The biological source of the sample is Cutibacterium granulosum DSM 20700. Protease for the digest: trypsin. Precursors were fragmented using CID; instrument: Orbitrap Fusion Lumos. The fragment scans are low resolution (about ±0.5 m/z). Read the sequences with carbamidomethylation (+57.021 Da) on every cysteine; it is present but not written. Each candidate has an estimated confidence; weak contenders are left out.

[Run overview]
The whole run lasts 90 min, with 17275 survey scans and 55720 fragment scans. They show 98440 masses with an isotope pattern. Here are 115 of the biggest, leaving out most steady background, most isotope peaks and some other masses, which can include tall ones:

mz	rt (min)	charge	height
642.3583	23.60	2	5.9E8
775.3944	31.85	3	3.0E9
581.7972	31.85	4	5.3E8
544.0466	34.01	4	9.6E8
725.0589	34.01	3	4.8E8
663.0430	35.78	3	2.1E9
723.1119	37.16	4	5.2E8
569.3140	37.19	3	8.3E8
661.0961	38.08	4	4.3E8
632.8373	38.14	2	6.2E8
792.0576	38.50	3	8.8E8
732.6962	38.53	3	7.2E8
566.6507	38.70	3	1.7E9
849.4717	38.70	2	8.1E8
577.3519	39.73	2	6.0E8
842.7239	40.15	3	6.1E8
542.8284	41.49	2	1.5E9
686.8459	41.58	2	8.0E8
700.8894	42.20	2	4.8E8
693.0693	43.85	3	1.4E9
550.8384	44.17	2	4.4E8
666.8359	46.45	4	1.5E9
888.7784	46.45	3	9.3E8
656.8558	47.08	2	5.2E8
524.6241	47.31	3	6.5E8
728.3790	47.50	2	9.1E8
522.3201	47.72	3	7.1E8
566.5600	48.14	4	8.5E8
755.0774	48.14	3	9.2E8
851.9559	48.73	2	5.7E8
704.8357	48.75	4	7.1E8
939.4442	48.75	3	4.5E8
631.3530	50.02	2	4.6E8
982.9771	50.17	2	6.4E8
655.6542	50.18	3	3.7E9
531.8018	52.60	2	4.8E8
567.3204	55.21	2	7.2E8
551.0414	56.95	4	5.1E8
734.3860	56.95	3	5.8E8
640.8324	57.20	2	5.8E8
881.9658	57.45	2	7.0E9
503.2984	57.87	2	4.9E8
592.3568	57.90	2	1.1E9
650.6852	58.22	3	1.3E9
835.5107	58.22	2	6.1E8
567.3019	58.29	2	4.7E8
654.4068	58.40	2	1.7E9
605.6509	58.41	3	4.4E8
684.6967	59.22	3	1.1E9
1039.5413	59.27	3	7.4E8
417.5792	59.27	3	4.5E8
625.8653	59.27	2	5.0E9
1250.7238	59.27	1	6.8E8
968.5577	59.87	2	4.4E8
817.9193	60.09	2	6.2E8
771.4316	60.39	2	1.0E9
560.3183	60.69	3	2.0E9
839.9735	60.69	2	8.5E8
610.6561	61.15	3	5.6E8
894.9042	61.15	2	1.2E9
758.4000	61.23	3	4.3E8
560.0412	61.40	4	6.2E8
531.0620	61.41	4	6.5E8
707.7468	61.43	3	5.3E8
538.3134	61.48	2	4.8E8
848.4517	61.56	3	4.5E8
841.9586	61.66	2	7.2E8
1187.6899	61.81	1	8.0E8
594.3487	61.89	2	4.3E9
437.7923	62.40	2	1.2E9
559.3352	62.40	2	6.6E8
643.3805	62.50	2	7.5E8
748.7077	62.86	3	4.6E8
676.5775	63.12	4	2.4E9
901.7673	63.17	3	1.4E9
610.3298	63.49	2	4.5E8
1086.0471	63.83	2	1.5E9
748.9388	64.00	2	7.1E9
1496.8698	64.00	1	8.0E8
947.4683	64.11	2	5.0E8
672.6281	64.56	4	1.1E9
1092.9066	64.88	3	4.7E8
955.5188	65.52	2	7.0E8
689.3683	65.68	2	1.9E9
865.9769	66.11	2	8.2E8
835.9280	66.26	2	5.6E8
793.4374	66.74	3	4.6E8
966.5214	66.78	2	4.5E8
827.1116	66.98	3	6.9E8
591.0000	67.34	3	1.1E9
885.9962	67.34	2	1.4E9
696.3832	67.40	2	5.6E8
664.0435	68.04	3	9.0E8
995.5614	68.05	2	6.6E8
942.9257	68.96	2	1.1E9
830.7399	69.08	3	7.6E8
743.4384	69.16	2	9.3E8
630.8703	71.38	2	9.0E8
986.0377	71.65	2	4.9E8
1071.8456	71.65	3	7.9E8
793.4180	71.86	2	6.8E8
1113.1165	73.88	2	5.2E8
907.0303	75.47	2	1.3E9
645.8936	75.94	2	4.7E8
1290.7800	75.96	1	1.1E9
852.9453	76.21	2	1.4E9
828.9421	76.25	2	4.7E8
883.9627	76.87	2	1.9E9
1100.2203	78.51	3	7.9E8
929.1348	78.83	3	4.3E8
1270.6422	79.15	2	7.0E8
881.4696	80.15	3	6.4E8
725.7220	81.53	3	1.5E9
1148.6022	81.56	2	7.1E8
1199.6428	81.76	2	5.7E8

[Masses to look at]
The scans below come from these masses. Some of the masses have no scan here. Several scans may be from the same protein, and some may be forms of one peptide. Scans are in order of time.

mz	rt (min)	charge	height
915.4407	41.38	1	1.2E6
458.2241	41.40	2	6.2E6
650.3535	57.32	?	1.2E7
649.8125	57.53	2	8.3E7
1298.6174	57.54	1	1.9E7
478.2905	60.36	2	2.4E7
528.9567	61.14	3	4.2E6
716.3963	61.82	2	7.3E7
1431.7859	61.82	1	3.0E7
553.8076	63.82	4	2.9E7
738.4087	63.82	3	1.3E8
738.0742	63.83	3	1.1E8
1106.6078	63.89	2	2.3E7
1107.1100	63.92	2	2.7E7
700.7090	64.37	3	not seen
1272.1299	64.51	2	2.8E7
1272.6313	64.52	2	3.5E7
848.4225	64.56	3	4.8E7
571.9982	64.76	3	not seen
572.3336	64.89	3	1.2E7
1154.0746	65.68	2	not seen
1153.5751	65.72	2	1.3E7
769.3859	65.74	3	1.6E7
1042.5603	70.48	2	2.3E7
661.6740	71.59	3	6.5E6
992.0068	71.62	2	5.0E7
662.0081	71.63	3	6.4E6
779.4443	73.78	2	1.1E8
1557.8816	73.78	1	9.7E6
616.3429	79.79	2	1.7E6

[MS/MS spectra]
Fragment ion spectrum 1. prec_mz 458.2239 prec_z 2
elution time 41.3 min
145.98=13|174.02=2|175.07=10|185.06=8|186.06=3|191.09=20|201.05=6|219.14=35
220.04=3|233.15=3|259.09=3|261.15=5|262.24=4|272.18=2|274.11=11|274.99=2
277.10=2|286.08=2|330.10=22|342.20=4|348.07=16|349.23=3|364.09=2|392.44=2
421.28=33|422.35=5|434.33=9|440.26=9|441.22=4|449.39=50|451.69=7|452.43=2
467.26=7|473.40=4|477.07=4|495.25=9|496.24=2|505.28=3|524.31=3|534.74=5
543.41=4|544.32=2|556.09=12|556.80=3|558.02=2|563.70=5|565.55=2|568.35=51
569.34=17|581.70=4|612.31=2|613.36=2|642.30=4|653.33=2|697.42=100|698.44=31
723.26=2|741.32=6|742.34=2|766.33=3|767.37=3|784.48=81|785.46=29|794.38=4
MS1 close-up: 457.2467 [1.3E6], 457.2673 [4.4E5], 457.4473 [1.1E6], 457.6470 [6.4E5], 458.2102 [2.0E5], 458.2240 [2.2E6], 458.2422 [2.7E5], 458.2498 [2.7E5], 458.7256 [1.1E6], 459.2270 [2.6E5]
Peptide candidates:
1. MSEFFVR | high
Annotated peaks:
mz,ion
175.07,y1
191.09,a2
201.05,b2-H2O
219.14,b2
274.11,y2
330.10,b3-H2O
348.07,b3
421.28,y3
422.35,y3 M+1
449.39,precursor-H2O^2+
467.26,a4
495.25,b4
496.24,b4 M+1
568.35,y4
569.34,y4 M+1
642.30,b5
697.42,y5
698.44,y5 M+1
723.26,b6-H2O
741.32,b6
742.34,b6 M+1
766.33,y6-H2O
784.48,y6
785.46,y6 M+1

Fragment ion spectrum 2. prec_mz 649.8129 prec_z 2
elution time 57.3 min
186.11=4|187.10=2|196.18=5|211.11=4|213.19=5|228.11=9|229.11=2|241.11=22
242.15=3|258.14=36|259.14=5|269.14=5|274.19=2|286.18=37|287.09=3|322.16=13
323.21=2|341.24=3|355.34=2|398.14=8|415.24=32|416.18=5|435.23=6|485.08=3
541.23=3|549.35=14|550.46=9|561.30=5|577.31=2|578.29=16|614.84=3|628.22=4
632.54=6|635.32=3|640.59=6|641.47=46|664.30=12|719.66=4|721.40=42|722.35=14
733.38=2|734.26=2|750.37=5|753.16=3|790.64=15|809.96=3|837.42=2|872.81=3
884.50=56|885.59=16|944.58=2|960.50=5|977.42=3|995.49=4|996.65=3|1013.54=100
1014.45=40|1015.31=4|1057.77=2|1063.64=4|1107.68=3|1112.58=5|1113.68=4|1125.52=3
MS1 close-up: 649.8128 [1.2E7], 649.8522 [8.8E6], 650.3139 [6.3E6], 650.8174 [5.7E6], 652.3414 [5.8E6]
Peptide candidates:
1. WVEYGDNLFR | high
Annotated peaks:
mz,ion
258.14,a2
286.18,b2
322.16,y2
415.24,b3
416.18,b3 M+1
435.23,y3
549.35,y4
578.29,b4
635.32,b5
664.30,y5
721.40,y6
722.35,y6 M+1
750.37,b6
884.50,y7
885.59,y7 M+1
960.50,b8-NH3
977.42,b8
995.49,y8-H2O
996.65,y8-H2O M+1
1013.54,y8
1014.45,y8 M+1
1112.58,y9
1113.68,y9 M+1

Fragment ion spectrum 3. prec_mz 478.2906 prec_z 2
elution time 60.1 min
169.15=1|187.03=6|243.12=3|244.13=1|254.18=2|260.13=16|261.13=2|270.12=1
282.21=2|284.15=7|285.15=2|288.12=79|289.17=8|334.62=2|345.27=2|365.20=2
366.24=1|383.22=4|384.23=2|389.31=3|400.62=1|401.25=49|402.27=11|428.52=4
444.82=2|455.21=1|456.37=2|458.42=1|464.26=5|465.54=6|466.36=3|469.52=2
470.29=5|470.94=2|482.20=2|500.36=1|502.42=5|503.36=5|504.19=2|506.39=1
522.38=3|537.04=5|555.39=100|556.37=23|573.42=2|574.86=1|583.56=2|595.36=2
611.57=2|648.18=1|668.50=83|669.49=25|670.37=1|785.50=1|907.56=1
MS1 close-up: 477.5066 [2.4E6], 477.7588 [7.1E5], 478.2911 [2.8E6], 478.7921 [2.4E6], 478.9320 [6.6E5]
Peptide candidates:
1. TWLPLGLR | high
Annotated peaks:
mz,ion
260.13,a2
288.12,b2
345.27,y3
383.22,b3-H2O
401.25,b3
402.27,b3 M+1
469.52,precursor-H2O^2+
555.39,y5
556.37,y5 M+1
668.50,y6
669.49,y6 M+1

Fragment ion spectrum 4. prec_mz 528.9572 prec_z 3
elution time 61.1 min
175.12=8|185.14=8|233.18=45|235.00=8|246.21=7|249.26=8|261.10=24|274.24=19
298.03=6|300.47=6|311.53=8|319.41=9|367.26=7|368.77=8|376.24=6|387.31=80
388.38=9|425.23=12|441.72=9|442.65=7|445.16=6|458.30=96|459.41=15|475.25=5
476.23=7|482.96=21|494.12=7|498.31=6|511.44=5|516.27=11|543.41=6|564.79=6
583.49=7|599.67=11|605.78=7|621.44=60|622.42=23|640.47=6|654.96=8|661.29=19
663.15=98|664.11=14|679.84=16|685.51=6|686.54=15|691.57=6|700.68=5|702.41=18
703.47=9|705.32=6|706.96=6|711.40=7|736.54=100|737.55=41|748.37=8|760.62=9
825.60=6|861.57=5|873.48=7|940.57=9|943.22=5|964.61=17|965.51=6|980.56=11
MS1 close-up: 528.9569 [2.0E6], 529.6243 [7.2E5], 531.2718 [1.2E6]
Peptide candidates:
1. IFDRLGFDYAIVR | high
Annotated peaks:
mz,ion
175.12,y1
233.18,a2
261.10,b2
274.24,y2
368.77,y6^2+
376.24,b3
387.31,y3
388.38,y3 M+1
425.23,b7^2+
458.30,y4
459.41,y4 M+1
482.96,b8^2+
599.67,b10^2+
621.44,y5
622.42,y5 M+1
663.15,y11^2+
702.41,b6
703.47,b6 M+1
736.54,y12^2+ or y6
940.57,y8
964.61,b8
965.51,b8 M+1

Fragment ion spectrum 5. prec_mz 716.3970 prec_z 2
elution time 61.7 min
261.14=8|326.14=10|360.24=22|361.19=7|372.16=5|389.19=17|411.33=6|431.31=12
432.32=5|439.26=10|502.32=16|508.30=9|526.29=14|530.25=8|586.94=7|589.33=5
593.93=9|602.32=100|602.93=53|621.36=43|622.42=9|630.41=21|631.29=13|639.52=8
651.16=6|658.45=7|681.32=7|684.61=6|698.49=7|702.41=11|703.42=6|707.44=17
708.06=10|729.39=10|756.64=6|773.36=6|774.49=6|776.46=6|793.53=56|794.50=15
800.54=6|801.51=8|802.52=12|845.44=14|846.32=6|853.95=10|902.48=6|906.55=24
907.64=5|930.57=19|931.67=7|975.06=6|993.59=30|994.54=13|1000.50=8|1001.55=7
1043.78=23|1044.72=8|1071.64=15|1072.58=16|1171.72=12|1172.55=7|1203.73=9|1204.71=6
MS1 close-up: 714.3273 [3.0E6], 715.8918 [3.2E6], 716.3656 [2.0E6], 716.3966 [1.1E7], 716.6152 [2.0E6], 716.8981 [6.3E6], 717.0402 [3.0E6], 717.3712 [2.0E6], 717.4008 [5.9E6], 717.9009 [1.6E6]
Peptide candidates:
1. DLPLSIYQIQNK | high
Annotated peaks:
mz,ion
261.14,y2
326.14,b3
372.16,y3-NH3
389.19,y3
411.33,a4
439.26,b4
502.32,y4
508.30,b5-H2O
526.29,b5
602.32,y10^2+
621.36,b6-H2O
622.42,b6-H2O M+1
630.41,y5
639.52,b6
707.44,precursor-H2O^2+
776.46,y6-NH3
793.53,y6
794.50,y6 M+1
802.52,b7
902.48,a8
906.55,y7
907.64,y7 M+1
930.57,b8
931.67,b8 M+1
993.59,y8
994.54,y8 M+1
1043.78,b9
1044.72,b9 M+1
1171.72,b10
1172.55,b10 M+1
1203.73,y10
1204.71,y10 M+1

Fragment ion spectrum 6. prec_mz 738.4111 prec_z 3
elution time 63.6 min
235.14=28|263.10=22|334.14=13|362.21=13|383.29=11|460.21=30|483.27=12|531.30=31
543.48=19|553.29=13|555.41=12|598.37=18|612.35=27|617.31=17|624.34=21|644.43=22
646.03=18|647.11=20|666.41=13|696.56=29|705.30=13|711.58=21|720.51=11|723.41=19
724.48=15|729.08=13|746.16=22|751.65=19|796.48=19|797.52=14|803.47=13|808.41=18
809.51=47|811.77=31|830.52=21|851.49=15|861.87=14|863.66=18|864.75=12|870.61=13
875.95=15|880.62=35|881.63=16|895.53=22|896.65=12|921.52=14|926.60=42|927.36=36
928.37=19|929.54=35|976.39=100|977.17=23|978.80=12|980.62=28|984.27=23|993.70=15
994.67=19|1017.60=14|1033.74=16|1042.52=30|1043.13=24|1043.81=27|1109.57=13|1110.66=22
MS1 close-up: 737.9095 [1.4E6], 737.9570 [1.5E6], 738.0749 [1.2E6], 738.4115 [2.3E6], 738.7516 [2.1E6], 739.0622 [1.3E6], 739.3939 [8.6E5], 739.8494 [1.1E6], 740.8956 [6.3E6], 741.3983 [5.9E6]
Peptide candidates:
1. KGADLLLGPTHEEMFTLLVK as its M+1 isotope | high
Annotated peaks:
mz,ion
543.48,b11-H2O^2+
555.41,y5-H2O or y9^2+
598.37,b6
711.58,b7
720.51,y6
751.65,y13^2+
808.41,y14^2+
851.49,y7
978.80,y17^2+
980.62,y8
984.27,b18^2+
1033.74,b19^2+ or y19-H2O^2+
1042.52,y19^2+
1109.57,y9

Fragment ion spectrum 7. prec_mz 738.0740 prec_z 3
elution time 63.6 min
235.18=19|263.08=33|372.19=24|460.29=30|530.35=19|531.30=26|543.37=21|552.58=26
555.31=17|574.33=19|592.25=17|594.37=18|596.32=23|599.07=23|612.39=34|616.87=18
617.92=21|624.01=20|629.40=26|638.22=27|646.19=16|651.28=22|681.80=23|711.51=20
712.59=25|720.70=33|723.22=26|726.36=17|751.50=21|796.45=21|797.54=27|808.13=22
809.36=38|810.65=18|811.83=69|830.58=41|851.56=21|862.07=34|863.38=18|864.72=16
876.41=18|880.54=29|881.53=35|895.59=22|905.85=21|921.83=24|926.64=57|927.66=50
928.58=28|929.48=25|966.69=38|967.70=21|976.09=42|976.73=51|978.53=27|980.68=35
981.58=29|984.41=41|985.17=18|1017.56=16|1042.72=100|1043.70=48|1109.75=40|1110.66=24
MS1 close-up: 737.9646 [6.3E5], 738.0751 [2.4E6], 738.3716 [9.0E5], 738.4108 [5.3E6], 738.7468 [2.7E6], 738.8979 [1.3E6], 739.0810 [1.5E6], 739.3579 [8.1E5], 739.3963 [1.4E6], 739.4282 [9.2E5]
Peptide candidates:
1. KGADLLLGPTHEEMFTLLVK | high
Annotated peaks:
mz,ion
372.19,b4
552.58,b11^2+
616.87,b12^2+
624.01,y10^2+
681.80,b13^2+
711.51,b7
720.70,y6
723.22,y12^2+
751.50,y13^2+ or b8-NH3
808.13,y14^2+
851.56,y7
862.07,b16-H2O^2+
864.72,y15^2+
966.69,b10
967.70,b10 M+1
978.53,y17^2+
980.68,y8
984.41,b18^2+
1042.72,y19^2+
1109.75,y9
1110.66,y9 M+1

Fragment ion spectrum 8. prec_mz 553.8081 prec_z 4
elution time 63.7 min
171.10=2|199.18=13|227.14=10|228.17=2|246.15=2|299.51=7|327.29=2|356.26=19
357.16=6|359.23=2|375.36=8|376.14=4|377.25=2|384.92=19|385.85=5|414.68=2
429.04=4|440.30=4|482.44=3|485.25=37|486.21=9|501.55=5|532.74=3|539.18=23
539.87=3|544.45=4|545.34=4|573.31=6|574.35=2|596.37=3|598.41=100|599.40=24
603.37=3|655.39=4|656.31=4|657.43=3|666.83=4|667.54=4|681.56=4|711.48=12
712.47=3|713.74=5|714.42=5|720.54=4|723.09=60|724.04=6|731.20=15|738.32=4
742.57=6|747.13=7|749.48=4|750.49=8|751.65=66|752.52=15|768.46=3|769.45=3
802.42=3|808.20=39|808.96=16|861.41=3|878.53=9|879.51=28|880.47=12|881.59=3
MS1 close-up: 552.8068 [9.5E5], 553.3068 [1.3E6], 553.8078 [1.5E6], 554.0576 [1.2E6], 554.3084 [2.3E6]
The same neutral mass as scan 7, at another charge and at about the same time. Recurring here: that scan's b7, b13^2+, y6, y12^2+ and y14^2+.
Peptide candidates:
1. KGADLLLGPTHEEMFTLLVK | fairly high
Annotated peaks:
mz,ion
246.15,y2
356.26,b7^2+
359.23,y3
384.92,b8^2+
485.25,b5
486.21,b5 M+1
539.18,y14^3+
573.31,y5
574.35,y5 M+1
598.41,b6
599.40,b6 M+1
681.56,b13^2+
711.48,b7
712.47,b7 M+1
720.54,y6
723.09,y12^2+
750.49,b8-H2O
751.65,y13^2+
768.46,b8
808.20,y14^2+

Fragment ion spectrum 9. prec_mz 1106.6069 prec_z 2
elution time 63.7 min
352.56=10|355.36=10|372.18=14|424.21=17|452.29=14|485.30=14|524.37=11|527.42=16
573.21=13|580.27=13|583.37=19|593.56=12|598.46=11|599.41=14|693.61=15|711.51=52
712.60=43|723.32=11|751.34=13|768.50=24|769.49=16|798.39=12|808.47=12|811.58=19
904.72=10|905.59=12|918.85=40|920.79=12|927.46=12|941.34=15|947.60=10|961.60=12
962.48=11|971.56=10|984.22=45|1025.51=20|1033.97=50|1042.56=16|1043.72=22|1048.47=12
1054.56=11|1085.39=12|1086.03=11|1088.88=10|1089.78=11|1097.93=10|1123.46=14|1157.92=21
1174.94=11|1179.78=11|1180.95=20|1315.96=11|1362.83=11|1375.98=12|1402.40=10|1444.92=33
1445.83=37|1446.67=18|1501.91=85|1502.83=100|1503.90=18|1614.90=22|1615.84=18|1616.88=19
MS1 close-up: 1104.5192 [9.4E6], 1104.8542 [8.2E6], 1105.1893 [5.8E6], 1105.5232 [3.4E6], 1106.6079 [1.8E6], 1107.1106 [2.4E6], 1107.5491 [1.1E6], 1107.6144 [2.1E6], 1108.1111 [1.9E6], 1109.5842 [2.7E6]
The same neutral mass as scan 7, at another charge and at about the same time. Shared peaks include scan 7's b4, b7, b18^2+ and y19^2+.
Peptide candidates:
1. KGADLLLGPTHEEMFTLLVK | high
Annotated peaks:
mz,ion
372.18,b4
485.30,b5
598.46,b6
711.51,b7
768.50,b8
984.22,b18^2+
1042.56,y19^2+
1097.93,precursor-H2O^2+
1444.92,y12
1445.83,y12 M+1
1501.91,y13
1614.90,y14
1615.84,y14 M+1

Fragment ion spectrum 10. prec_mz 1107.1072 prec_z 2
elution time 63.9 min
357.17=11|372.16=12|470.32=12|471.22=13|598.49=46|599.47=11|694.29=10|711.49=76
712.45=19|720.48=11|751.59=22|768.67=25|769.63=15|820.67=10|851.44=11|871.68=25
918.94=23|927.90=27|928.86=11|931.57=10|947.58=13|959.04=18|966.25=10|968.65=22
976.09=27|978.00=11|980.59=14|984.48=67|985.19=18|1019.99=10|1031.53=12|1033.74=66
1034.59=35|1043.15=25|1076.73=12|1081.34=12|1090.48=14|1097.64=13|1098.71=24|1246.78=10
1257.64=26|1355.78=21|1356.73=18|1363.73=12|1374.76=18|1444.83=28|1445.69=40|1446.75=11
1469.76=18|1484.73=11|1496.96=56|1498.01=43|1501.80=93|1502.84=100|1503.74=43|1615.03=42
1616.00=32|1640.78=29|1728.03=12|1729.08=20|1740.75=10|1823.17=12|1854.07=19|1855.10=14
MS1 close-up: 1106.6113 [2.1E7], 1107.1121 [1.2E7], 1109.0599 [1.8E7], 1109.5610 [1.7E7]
Peptide candidates:
1. KGADLLLGPTHEEMFTLLVK as its M+1 isotope | high
Annotated peaks:
mz,ion
372.16,b4
598.49,b6
599.47,b6 M+1
711.49,b7
712.45,b7 M+1
720.48,y6
751.59,b8-NH3 or y13^2+
768.67,b8
769.63,b8 M+1
820.67,b15^2+
851.44,y7
980.59,y8
984.48,b18^2+
1033.74,b19^2+ or y19-H2O^2+
1097.64,precursor-H2O^2+
1246.78,y10
1444.83,y12
1501.80,y13
1502.84,y13 M+1
1615.03,y14
1616.00,y14 M+1
1728.03,y15
1740.75,b16
1823.17,y16-H2O
1854.07,b17
1855.10,b17 M+1

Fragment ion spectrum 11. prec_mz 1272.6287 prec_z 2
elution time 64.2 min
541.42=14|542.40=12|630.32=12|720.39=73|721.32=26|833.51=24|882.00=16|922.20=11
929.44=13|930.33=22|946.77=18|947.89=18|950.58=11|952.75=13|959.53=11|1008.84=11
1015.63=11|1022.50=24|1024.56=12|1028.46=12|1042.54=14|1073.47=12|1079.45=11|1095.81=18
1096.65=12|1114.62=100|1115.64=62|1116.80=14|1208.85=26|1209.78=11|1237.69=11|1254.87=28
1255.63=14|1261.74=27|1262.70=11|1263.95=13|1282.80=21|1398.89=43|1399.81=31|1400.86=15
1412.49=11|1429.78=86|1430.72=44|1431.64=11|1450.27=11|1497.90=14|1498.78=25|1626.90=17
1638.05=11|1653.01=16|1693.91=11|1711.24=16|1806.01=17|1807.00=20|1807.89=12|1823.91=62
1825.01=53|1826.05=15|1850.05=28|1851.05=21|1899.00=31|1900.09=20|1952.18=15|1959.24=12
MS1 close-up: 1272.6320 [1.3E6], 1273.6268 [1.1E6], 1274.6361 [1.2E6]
Peptide candidates:
1. EEMAAIGSQEVHFPALLPSEPYK as its M+1 isotope | medium
2. EEMAAIGSQ(deam)EVHFPALLPSEPYK | very low
The extra dalton could be deamidation or an isotope peak.
Annotated peaks (best match):
mz,ion
720.39,y6
721.32,y6 M+1
833.51,y7
1028.46,b10-H2O
1114.62,y10
1115.64,y10 M+1
1261.74,y11
1262.70,y11 M+1
1398.89,y12
1399.81,y12 M+1
1429.78,b13
1430.72,b13 M+1
1497.90,y13
1498.78,a14
1626.90,y14
1693.91,b16-NH3
1806.01,b17-H2O
1807.00,b17-H2O M+1
1823.91,b17
1825.01,b17 M+1
1899.00,y17
1900.09,y17 M+1

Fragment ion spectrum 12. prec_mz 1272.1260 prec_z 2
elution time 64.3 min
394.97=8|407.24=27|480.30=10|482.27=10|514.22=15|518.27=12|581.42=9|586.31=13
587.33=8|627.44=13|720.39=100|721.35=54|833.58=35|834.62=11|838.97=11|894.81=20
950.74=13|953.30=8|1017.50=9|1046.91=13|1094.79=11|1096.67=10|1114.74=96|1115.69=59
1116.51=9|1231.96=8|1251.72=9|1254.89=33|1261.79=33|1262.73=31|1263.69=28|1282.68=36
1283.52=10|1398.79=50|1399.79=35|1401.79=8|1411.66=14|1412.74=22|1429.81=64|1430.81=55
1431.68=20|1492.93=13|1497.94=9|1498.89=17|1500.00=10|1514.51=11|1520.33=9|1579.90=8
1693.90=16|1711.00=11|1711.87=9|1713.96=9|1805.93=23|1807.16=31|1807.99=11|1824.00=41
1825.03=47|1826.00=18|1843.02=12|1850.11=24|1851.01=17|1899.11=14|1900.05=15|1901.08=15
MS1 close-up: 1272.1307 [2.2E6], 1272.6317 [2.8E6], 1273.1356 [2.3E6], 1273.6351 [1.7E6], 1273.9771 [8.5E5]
Peptide candidates:
1. EEMAAIGSQEVHFPALLPSEPYK | fairly high
Annotated peaks:
mz,ion
407.24,y3
514.22,b5-H2O
518.27,y4-H2O
627.44,b6-H2O
720.39,y6
721.35,y6 M+1
833.58,y7
834.62,y7 M+1
1096.67,y10-H2O
1114.74,y10
1115.69,y10 M+1
1261.79,y11
1262.73,y11 M+1
1282.68,b12
1283.52,b12 M+1
1398.79,y12
1399.79,y12 M+1
1401.79,a13
1411.66,b13-H2O
1412.74,b13-NH3
1429.81,b13
1430.81,b13 M+1
1497.94,y13
1579.90,b15-H2O
1693.90,b16-NH3
1711.00,b16
1711.87,b16 M+1
1805.93,b17-H2O
1824.00,b17
1825.03,b17 M+1
1899.11,y17
1900.05,y17 M+1

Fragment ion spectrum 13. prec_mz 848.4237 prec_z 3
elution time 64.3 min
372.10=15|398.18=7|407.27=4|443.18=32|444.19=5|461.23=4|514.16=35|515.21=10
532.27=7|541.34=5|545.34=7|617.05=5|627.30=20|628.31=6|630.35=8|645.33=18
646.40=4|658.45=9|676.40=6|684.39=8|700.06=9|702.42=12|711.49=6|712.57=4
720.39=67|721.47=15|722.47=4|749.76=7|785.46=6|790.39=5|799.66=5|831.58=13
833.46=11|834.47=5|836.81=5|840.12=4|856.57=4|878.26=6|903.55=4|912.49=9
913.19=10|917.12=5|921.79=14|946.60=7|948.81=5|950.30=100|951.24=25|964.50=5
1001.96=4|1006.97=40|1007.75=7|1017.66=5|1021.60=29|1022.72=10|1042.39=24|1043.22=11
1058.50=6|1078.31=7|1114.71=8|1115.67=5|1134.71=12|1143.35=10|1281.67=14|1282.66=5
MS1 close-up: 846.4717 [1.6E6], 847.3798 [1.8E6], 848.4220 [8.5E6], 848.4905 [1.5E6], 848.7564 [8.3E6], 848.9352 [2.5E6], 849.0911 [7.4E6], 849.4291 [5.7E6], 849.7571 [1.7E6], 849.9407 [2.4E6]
The same neutral mass as scan 12, at another charge and at about the same time. The peaks in common include scan 12's y3, y6, y7 and y10.
Peptide candidates:
1. EEMAAIGSQEVHFPALLPSEPYK | high
Annotated peaks:
mz,ion
372.10,b3-H2O
407.27,y3
443.18,b4-H2O
444.19,b4-H2O M+1
461.23,b4
514.16,b5-H2O
515.21,b5-H2O M+1
532.27,b5
627.30,b6-H2O
628.31,b6-H2O M+1
645.33,b6
646.40,b6 M+1
684.39,b7-H2O
700.06,y12^2+
702.42,b7 or y6-H2O
720.39,y6
721.47,y6 M+1
833.46,y7
834.47,y7 M+1
878.26,y15^2+
912.49,b17^2+ or y16-H2O^2+
921.79,y16^2+
946.60,y8
950.30,y17^2+
1006.97,y18^2+
1017.66,y9
1042.39,y19^2+
1114.71,y10
1115.67,y10 M+1
1143.35,y21^2+

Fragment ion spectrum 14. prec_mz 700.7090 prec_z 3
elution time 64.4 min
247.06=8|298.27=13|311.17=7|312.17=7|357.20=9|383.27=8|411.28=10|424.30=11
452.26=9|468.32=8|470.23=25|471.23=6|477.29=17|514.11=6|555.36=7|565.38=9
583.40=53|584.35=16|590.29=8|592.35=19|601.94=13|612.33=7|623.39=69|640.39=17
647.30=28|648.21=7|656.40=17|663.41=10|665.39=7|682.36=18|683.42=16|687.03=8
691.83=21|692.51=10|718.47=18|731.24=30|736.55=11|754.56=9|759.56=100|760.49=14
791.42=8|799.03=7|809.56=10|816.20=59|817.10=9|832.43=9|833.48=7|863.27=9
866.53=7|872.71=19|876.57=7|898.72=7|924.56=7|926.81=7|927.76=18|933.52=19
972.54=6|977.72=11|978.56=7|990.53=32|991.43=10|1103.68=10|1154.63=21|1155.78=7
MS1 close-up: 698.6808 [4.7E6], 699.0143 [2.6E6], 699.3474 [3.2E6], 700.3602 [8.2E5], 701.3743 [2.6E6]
Peptide candidates:
1. GADLLLGPTHEEM(ox)FTLLVK | fairly high
Annotated peaks:
mz,ion
357.20,b4
452.26,b5-H2O
470.23,b5
471.23,b5 M+1
565.38,b6-H2O
583.40,b6
584.35,b6 M+1
640.39,b7
731.24,y12^2+
759.56,y13^2+
816.20,y14^2+
872.71,y15^2+
977.72,b18^2+ or y17-H2O^2+

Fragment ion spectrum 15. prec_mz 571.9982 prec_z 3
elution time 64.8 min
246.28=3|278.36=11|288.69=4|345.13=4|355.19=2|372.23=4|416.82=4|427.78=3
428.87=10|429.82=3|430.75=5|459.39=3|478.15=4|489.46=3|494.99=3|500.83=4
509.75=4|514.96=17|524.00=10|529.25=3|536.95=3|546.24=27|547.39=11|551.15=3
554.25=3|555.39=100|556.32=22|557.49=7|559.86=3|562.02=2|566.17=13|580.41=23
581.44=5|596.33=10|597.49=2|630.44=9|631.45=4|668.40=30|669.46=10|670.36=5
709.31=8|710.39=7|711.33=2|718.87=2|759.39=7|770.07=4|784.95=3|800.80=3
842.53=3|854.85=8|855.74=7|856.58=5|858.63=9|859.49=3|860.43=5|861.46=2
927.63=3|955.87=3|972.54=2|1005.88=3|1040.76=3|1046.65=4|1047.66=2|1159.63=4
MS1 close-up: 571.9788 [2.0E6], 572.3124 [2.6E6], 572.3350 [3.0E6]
Compared with scan 3, the neutral mass is about 758.41 Da heavier. Shared peaks include that scan's y3, y5 and y6. Moved by the same mass: that scan's b2 to 1046.65 (b9 here), b3 to 1159.63 (b10 here).
Peptide candidates:
1. RTAPGIYTWLPLGLR | high
Annotated peaks:
mz,ion
278.36,y5^2+
345.13,y3
427.78,y7^2+
430.75,b8^2+
514.96,b9-H2O^2+
524.00,b9^2+
555.39,y5
556.32,y5 M+1
559.86,y9^2+
566.17,precursor-H2O^3+
580.41,b10^2+
596.33,b6
597.49,b6 M+1
668.40,y6
669.46,y6 M+1
759.39,b7
860.43,b8
861.46,b8 M+1
1046.65,b9
1047.66,b9 M+1
1159.63,b10

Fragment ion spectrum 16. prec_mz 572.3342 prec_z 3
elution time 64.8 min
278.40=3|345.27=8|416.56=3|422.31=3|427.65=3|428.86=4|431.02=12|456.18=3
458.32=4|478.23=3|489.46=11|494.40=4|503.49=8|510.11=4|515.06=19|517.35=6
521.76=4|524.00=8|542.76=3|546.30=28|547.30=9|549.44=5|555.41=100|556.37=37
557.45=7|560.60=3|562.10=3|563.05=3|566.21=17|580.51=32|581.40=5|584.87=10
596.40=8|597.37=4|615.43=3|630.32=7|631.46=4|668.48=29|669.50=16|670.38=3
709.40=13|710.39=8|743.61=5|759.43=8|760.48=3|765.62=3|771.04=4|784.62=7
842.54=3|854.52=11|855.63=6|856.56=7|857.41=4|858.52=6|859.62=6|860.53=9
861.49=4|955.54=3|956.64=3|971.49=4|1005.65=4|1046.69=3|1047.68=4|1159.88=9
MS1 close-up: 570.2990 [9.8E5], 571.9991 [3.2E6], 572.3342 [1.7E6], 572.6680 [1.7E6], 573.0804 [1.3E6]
Peptide candidates:
1. RTAPGIYTWLPLGLR as its M+1 isotope | high
Annotated peaks:
mz,ion
345.27,y3
431.02,b8^2+
458.32,y4
515.06,b9-H2O^2+
524.00,b9^2+
555.41,y5
556.37,y5 M+1
566.21,precursor-H2O^3+
580.51,b10^2+
596.40,b6
597.37,b6 M+1
668.48,y6
669.50,y6 M+1
759.43,b7
760.48,b7 M+1
842.54,b8-H2O
854.52,y7
855.63,y7 M+1
860.53,b8
861.49,b8 M+1
955.54,y8
1046.69,b9

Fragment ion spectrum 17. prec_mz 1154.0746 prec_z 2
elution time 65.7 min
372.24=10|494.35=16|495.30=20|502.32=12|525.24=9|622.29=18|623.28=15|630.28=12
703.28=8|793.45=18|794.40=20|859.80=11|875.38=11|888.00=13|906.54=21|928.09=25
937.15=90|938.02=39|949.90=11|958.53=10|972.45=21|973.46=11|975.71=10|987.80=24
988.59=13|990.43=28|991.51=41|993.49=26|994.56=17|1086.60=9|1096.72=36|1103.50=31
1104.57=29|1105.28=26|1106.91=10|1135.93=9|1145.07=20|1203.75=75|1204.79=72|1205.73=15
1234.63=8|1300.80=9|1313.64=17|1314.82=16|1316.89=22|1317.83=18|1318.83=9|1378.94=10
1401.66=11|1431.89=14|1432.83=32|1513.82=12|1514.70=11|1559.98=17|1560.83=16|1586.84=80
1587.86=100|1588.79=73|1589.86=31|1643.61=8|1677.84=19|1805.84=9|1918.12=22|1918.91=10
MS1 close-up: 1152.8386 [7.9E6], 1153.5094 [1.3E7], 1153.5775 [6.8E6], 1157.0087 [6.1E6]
Peptide candidates:
1. DMYSSYKDLPLSIYQIQNK as its M+1 isotope | fairly high
Annotated peaks:
mz,ion
372.24,y3-NH3
502.32,y4
630.28,y5
793.45,y6
875.38,b7
906.54,y7
972.45,b8-H2O
990.43,b8
993.49,y8
994.56,y8 M+1
1103.50,b9
1203.75,y10
1204.79,y10 M+1
1313.64,b11
1314.82,b11 M+1
1316.89,y11
1317.83,y11 M+1
1431.89,y12
1513.82,b13
1514.70,b13 M+1
1559.98,y13
1560.83,y13 M+1

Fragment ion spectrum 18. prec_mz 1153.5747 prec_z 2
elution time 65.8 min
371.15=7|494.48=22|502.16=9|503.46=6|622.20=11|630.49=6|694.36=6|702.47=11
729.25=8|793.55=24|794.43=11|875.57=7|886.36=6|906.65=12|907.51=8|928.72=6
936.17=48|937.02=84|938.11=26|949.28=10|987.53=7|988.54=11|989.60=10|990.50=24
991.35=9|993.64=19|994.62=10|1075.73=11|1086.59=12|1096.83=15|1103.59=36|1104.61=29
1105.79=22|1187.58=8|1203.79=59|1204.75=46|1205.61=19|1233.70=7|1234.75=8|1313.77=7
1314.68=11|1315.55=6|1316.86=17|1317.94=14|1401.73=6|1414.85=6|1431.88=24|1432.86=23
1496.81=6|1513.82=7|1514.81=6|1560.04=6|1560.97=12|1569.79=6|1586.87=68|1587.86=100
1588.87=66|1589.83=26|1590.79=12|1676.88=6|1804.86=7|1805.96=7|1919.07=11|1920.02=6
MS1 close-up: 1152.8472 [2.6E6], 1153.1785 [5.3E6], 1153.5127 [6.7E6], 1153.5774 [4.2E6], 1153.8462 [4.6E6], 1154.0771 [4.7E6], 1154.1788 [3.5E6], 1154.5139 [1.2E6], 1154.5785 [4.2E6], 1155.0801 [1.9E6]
Against scan 5, the neutral mass is about 874.36 Da heavier. The peaks in common include that scan's y5, y6, y7, y8 and y10. Shifted by that mass: that scan's b4 to 1313.77 (b11 here), b6 to 1513.82 (b13 here), b7 to 1676.88 (b14 here), b8 to 1804.86 (b15 here).
Peptide candidates:
1. DMYSSYKDLPLSIYQIQNK | high
Annotated peaks:
mz,ion
630.49,y5
729.25,b6-H2O
793.55,y6
794.43,y6 M+1
875.57,b7
906.65,y7
907.51,y7 M+1
949.28,y16^2+
990.50,b8
991.35,b8 M+1
993.64,y8
994.62,y8 M+1
1086.59,b9-NH3
1103.59,b9
1104.61,b9 M+1
1203.79,y10
1204.75,y10 M+1
1313.77,b11
1316.86,y11
1317.94,y11 M+1
1414.85,y12-NH3
1431.88,y12
1432.86,y12 M+1
1496.81,b13-NH3
1513.82,b13
1514.81,b13 M+1
1560.04,y13
1676.88,b14
1804.86,b15
1805.96,b15 M+1

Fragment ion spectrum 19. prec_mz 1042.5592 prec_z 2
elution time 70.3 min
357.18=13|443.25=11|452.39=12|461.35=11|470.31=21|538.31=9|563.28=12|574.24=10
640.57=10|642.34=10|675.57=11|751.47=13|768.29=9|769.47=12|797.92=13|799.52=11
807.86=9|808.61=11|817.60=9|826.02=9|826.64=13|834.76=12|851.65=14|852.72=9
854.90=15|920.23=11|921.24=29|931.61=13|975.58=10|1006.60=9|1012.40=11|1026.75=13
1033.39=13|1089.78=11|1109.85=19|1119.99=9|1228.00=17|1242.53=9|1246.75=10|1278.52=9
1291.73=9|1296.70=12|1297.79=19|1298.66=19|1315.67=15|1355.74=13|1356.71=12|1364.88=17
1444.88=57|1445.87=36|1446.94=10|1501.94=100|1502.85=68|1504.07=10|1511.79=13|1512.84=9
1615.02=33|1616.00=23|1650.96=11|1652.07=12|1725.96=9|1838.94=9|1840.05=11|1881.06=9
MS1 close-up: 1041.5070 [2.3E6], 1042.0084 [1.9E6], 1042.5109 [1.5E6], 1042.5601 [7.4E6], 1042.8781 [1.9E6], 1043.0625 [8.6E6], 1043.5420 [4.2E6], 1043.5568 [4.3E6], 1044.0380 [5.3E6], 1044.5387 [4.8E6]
Compared with scan 14, the neutral mass is about 16.00 Da lighter. The peaks in common include scan 14's b4, b5 and b7. Moved by the same mass, divided by the ion's charge: that scan's y13^2+ to 751.47.
Peptide candidates:
1. GADLLLGPTHEEMFTLLVK | high
Annotated peaks:
mz,ion
357.18,b4
452.39,b5-H2O
470.31,b5
640.57,b7
751.47,y13^2+
851.65,y7
852.72,y7 M+1
920.23,b17^2+
921.24,y16^2+
975.58,b10
1109.85,y9
1246.75,y10
1364.88,b13
1444.88,y12
1445.87,y12 M+1
1501.94,y13
1502.85,y13 M+1
1511.79,b14
1512.84,b14 M+1
1615.02,y14
1616.00,y14 M+1
1725.96,b16
1838.94,b17
1840.05,b17 M+1

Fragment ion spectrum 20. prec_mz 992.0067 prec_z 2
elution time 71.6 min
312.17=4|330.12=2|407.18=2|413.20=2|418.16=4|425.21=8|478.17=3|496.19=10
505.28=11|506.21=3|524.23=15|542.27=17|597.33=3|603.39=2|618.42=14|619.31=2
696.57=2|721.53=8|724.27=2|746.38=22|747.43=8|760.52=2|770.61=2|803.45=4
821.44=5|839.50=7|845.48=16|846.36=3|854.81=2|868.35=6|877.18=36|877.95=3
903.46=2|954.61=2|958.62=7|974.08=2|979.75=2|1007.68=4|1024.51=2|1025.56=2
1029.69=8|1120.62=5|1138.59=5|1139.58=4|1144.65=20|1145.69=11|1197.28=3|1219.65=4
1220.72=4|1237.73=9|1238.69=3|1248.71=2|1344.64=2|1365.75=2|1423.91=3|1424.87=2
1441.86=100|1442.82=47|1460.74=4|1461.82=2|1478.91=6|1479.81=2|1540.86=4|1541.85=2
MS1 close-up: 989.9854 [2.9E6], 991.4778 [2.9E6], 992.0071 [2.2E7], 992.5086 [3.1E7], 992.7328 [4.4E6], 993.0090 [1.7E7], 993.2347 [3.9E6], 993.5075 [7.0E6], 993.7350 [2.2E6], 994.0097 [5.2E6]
Peptide candidates:
1. ETPDVPSIDALVQLSNER | high
Annotated peaks:
mz,ion
418.16,y3
425.21,b4-H2O
505.28,y4
506.21,y4 M+1
524.23,b5-H2O
542.27,b5
618.42,y5
619.31,y5 M+1
721.53,y13^2+
746.38,y6
747.43,y6 M+1
821.44,b8-H2O
839.50,b8
845.48,y7
846.36,y7 M+1
877.18,y16^2+
958.62,y8
1007.68,b10-H2O
1025.56,b10
1029.69,y9
1120.62,b11-H2O
1138.59,b11
1139.58,b11 M+1
1144.65,y10
1145.69,y10 M+1
1219.65,b12-H2O
1237.73,b12
1238.69,b12 M+1
1344.64,y12
1365.75,b13
1423.91,y13-H2O
1441.86,y13
1442.82,y13 M+1
1460.74,b14-H2O
1478.91,b14
1479.81,b14 M+1
1540.86,y14
1541.85,y14 M+1

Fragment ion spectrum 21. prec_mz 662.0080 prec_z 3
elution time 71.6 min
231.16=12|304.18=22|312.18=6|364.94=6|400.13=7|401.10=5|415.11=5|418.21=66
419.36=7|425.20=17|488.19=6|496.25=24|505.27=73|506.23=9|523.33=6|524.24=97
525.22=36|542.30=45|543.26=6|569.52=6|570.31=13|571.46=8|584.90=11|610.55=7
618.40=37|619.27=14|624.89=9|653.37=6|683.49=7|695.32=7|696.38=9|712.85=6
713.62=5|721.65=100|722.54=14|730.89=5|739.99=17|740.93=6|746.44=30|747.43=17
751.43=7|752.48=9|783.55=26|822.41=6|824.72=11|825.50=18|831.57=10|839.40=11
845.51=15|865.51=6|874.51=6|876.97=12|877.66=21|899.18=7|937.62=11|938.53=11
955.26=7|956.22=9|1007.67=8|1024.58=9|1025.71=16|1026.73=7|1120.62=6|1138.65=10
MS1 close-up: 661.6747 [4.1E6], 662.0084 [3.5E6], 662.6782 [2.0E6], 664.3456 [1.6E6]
Peptide candidates:
1. ETPDVPSIDALVQLSNER as its M+1 isotope | high
Annotated peaks:
mz,ion
231.16,b2
304.18,y2
418.21,y3
419.36,y3 M+1
425.20,b4-H2O
488.19,y4-NH3
505.27,y4
506.23,y4 M+1
524.24,b5-H2O
525.22,b5-H2O M+1
542.30,b5
543.26,b5 M+1
610.55,b12-H2O^2+
618.40,y5
619.27,y5 M+1
683.49,b13^2+
721.65,y13^2+
739.99,b14^2+
746.44,y6
747.43,y6 M+1
783.55,b15^2+
831.57,b16-H2O^2+
839.40,b8
845.51,y7
876.97,y16^2+
1120.62,b11-H2O
1138.65,b11

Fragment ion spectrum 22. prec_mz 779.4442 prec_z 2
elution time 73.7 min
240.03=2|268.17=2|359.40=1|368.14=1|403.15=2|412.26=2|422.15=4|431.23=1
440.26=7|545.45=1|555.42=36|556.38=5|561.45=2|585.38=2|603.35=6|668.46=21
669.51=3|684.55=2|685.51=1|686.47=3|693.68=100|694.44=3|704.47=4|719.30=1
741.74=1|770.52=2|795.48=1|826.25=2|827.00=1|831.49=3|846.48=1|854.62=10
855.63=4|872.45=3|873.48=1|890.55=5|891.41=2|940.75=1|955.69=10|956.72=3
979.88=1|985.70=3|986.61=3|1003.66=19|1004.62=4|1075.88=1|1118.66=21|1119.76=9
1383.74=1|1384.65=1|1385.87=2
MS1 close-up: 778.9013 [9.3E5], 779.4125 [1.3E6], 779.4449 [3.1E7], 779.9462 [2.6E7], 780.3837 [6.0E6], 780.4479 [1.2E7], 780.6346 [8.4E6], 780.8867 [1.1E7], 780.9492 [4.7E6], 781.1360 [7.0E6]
Relative to scan 15, this peptide measures about 156.10 Da lighter. Shared peaks include that scan's y5 and y6. Shifted by that mass: that scan's b6 to 440.26 (b5 here), b7 to 603.35 (b6 here), b8 to 704.47 (b7 here), b9 to 890.55 (b8 here), b10 to 1003.66 (b9 here).
Peptide candidates:
1. TAPGIYTWLPLGLR | high
Annotated peaks:
mz,ion
440.26,b5
555.42,y5
556.38,y5 M+1
585.38,b6-H2O
603.35,b6
668.46,y6
669.51,y6 M+1
684.55,y12-H2O^2+
686.47,b7-H2O
693.68,y12^2+
704.47,b7
770.52,precursor-H2O^2+
854.62,y7
855.63,y7 M+1
872.45,b8-H2O
873.48,b8-H2O M+1
890.55,b8
891.41,b8 M+1
955.69,y8
956.72,y8 M+1
985.70,b9-H2O
1003.66,b9
1004.62,b9 M+1
1118.66,y9
1119.76,y9 M+1
1385.87,y12

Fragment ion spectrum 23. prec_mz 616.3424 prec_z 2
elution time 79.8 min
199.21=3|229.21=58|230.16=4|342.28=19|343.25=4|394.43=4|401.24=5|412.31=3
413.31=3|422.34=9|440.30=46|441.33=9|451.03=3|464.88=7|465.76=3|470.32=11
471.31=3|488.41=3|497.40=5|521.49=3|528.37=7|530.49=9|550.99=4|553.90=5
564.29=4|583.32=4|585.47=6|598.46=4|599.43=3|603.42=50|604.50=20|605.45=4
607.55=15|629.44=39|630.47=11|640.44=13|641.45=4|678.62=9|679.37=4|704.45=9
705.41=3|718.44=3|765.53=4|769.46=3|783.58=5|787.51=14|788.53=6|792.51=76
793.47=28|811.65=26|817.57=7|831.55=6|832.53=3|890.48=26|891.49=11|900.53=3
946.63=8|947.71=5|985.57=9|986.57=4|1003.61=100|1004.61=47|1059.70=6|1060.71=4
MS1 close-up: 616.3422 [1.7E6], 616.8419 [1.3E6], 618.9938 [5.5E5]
Against scan 22, this peptide measures about 326.20 Da lighter. Recurring here: that scan's b5, b6, b7, b8 and b9. Moved by the same mass: scan 22's y5 to 229.21 (y2 here), y6 to 342.28 (y3 here), y7 to 528.37 (y4 here), y8 to 629.44 (y5 here), y9 to 792.51 (y6 here).
Peptide candidates:
1. TAPGIYTWLPL | high
Annotated peaks:
mz,ion
229.21,y2
342.28,y3
412.31,a5
422.34,b5-H2O
440.30,b5
441.33,b5 M+1
528.37,y4
585.47,b6-H2O
603.42,b6
604.50,b6 M+1
607.55,precursor-H2O^2+
629.44,y5
630.47,y5 M+1
704.45,b7
705.41,b7 M+1
792.51,y6
793.47,y6 M+1
890.48,b8
891.49,b8 M+1
985.57,b9-H2O
986.57,b9-H2O M+1
1003.61,b9
1004.61,b9 M+1
1059.70,y9
1060.71,y9 M+1

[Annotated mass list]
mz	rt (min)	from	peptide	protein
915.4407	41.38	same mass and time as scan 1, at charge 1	MSEFFVR	proS
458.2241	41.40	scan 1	MSEFFVR	proS
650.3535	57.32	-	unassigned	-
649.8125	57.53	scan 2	WVEYGDNLFR	proS
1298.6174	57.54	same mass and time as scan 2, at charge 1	WVEYGDNLFR	proS
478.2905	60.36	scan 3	TWLPLGLR	proS
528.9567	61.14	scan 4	IFDRLGFDYAIVR	proS
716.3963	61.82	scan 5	DLPLSIYQIQNK	proS
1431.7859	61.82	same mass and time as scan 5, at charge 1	DLPLSIYQIQNK	proS
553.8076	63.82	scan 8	KGADLLLGPTHEEMFTLLVK	proS
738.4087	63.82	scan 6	KGADLLLGPTHEEMFTLLVK as its M+1 isotope	proS
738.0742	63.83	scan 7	KGADLLLGPTHEEMFTLLVK	proS
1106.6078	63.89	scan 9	KGADLLLGPTHEEMFTLLVK	proS
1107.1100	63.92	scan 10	KGADLLLGPTHEEMFTLLVK as its M+1 isotope	proS
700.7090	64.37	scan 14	GADLLLGPTHEEM(ox)FTLLVK	proS
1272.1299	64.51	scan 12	EEMAAIGSQEVHFPALLPSEPYK	proS
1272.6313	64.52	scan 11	EEMAAIGSQEVHFPALLPSEPYK as its M+1 isotope (uncertain)	proS
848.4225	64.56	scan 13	EEMAAIGSQEVHFPALLPSEPYK	proS
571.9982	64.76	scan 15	RTAPGIYTWLPLGLR	proS
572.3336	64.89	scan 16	RTAPGIYTWLPLGLR as its M+1 isotope	proS
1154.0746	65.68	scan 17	DMYSSYKDLPLSIYQIQNK as its M+1 isotope	proS
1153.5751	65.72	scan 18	DMYSSYKDLPLSIYQIQNK	proS
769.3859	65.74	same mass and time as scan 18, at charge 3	DMYSSYKDLPLSIYQIQNK	proS
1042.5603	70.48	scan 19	GADLLLGPTHEEMFTLLVK	proS
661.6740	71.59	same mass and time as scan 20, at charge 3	ETPDVPSIDALVQLSNER	proS
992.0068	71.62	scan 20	ETPDVPSIDALVQLSNER	proS
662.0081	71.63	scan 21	ETPDVPSIDALVQLSNER as its M+1 isotope	proS
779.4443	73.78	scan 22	TAPGIYTWLPLGLR	proS
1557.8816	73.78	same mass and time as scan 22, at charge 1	TAPGIYTWLPLGLR	proS
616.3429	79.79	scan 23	TAPGIYTWLPL	proS

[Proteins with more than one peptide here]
- Scans 1, 2, 3, 4, 5, 6, 7, 8, 9, 10, 11, 12, 13, 14, 15, 16, 17, 18, 19, 20, 21, 22 and 23: 13 peptides of Proline--tRNA ligase (proS, U1F940). These scans cover residues 5-11, 36-50, 61-83, 88-97, 102-140, 186-198 and 257-274 of its 585 residues.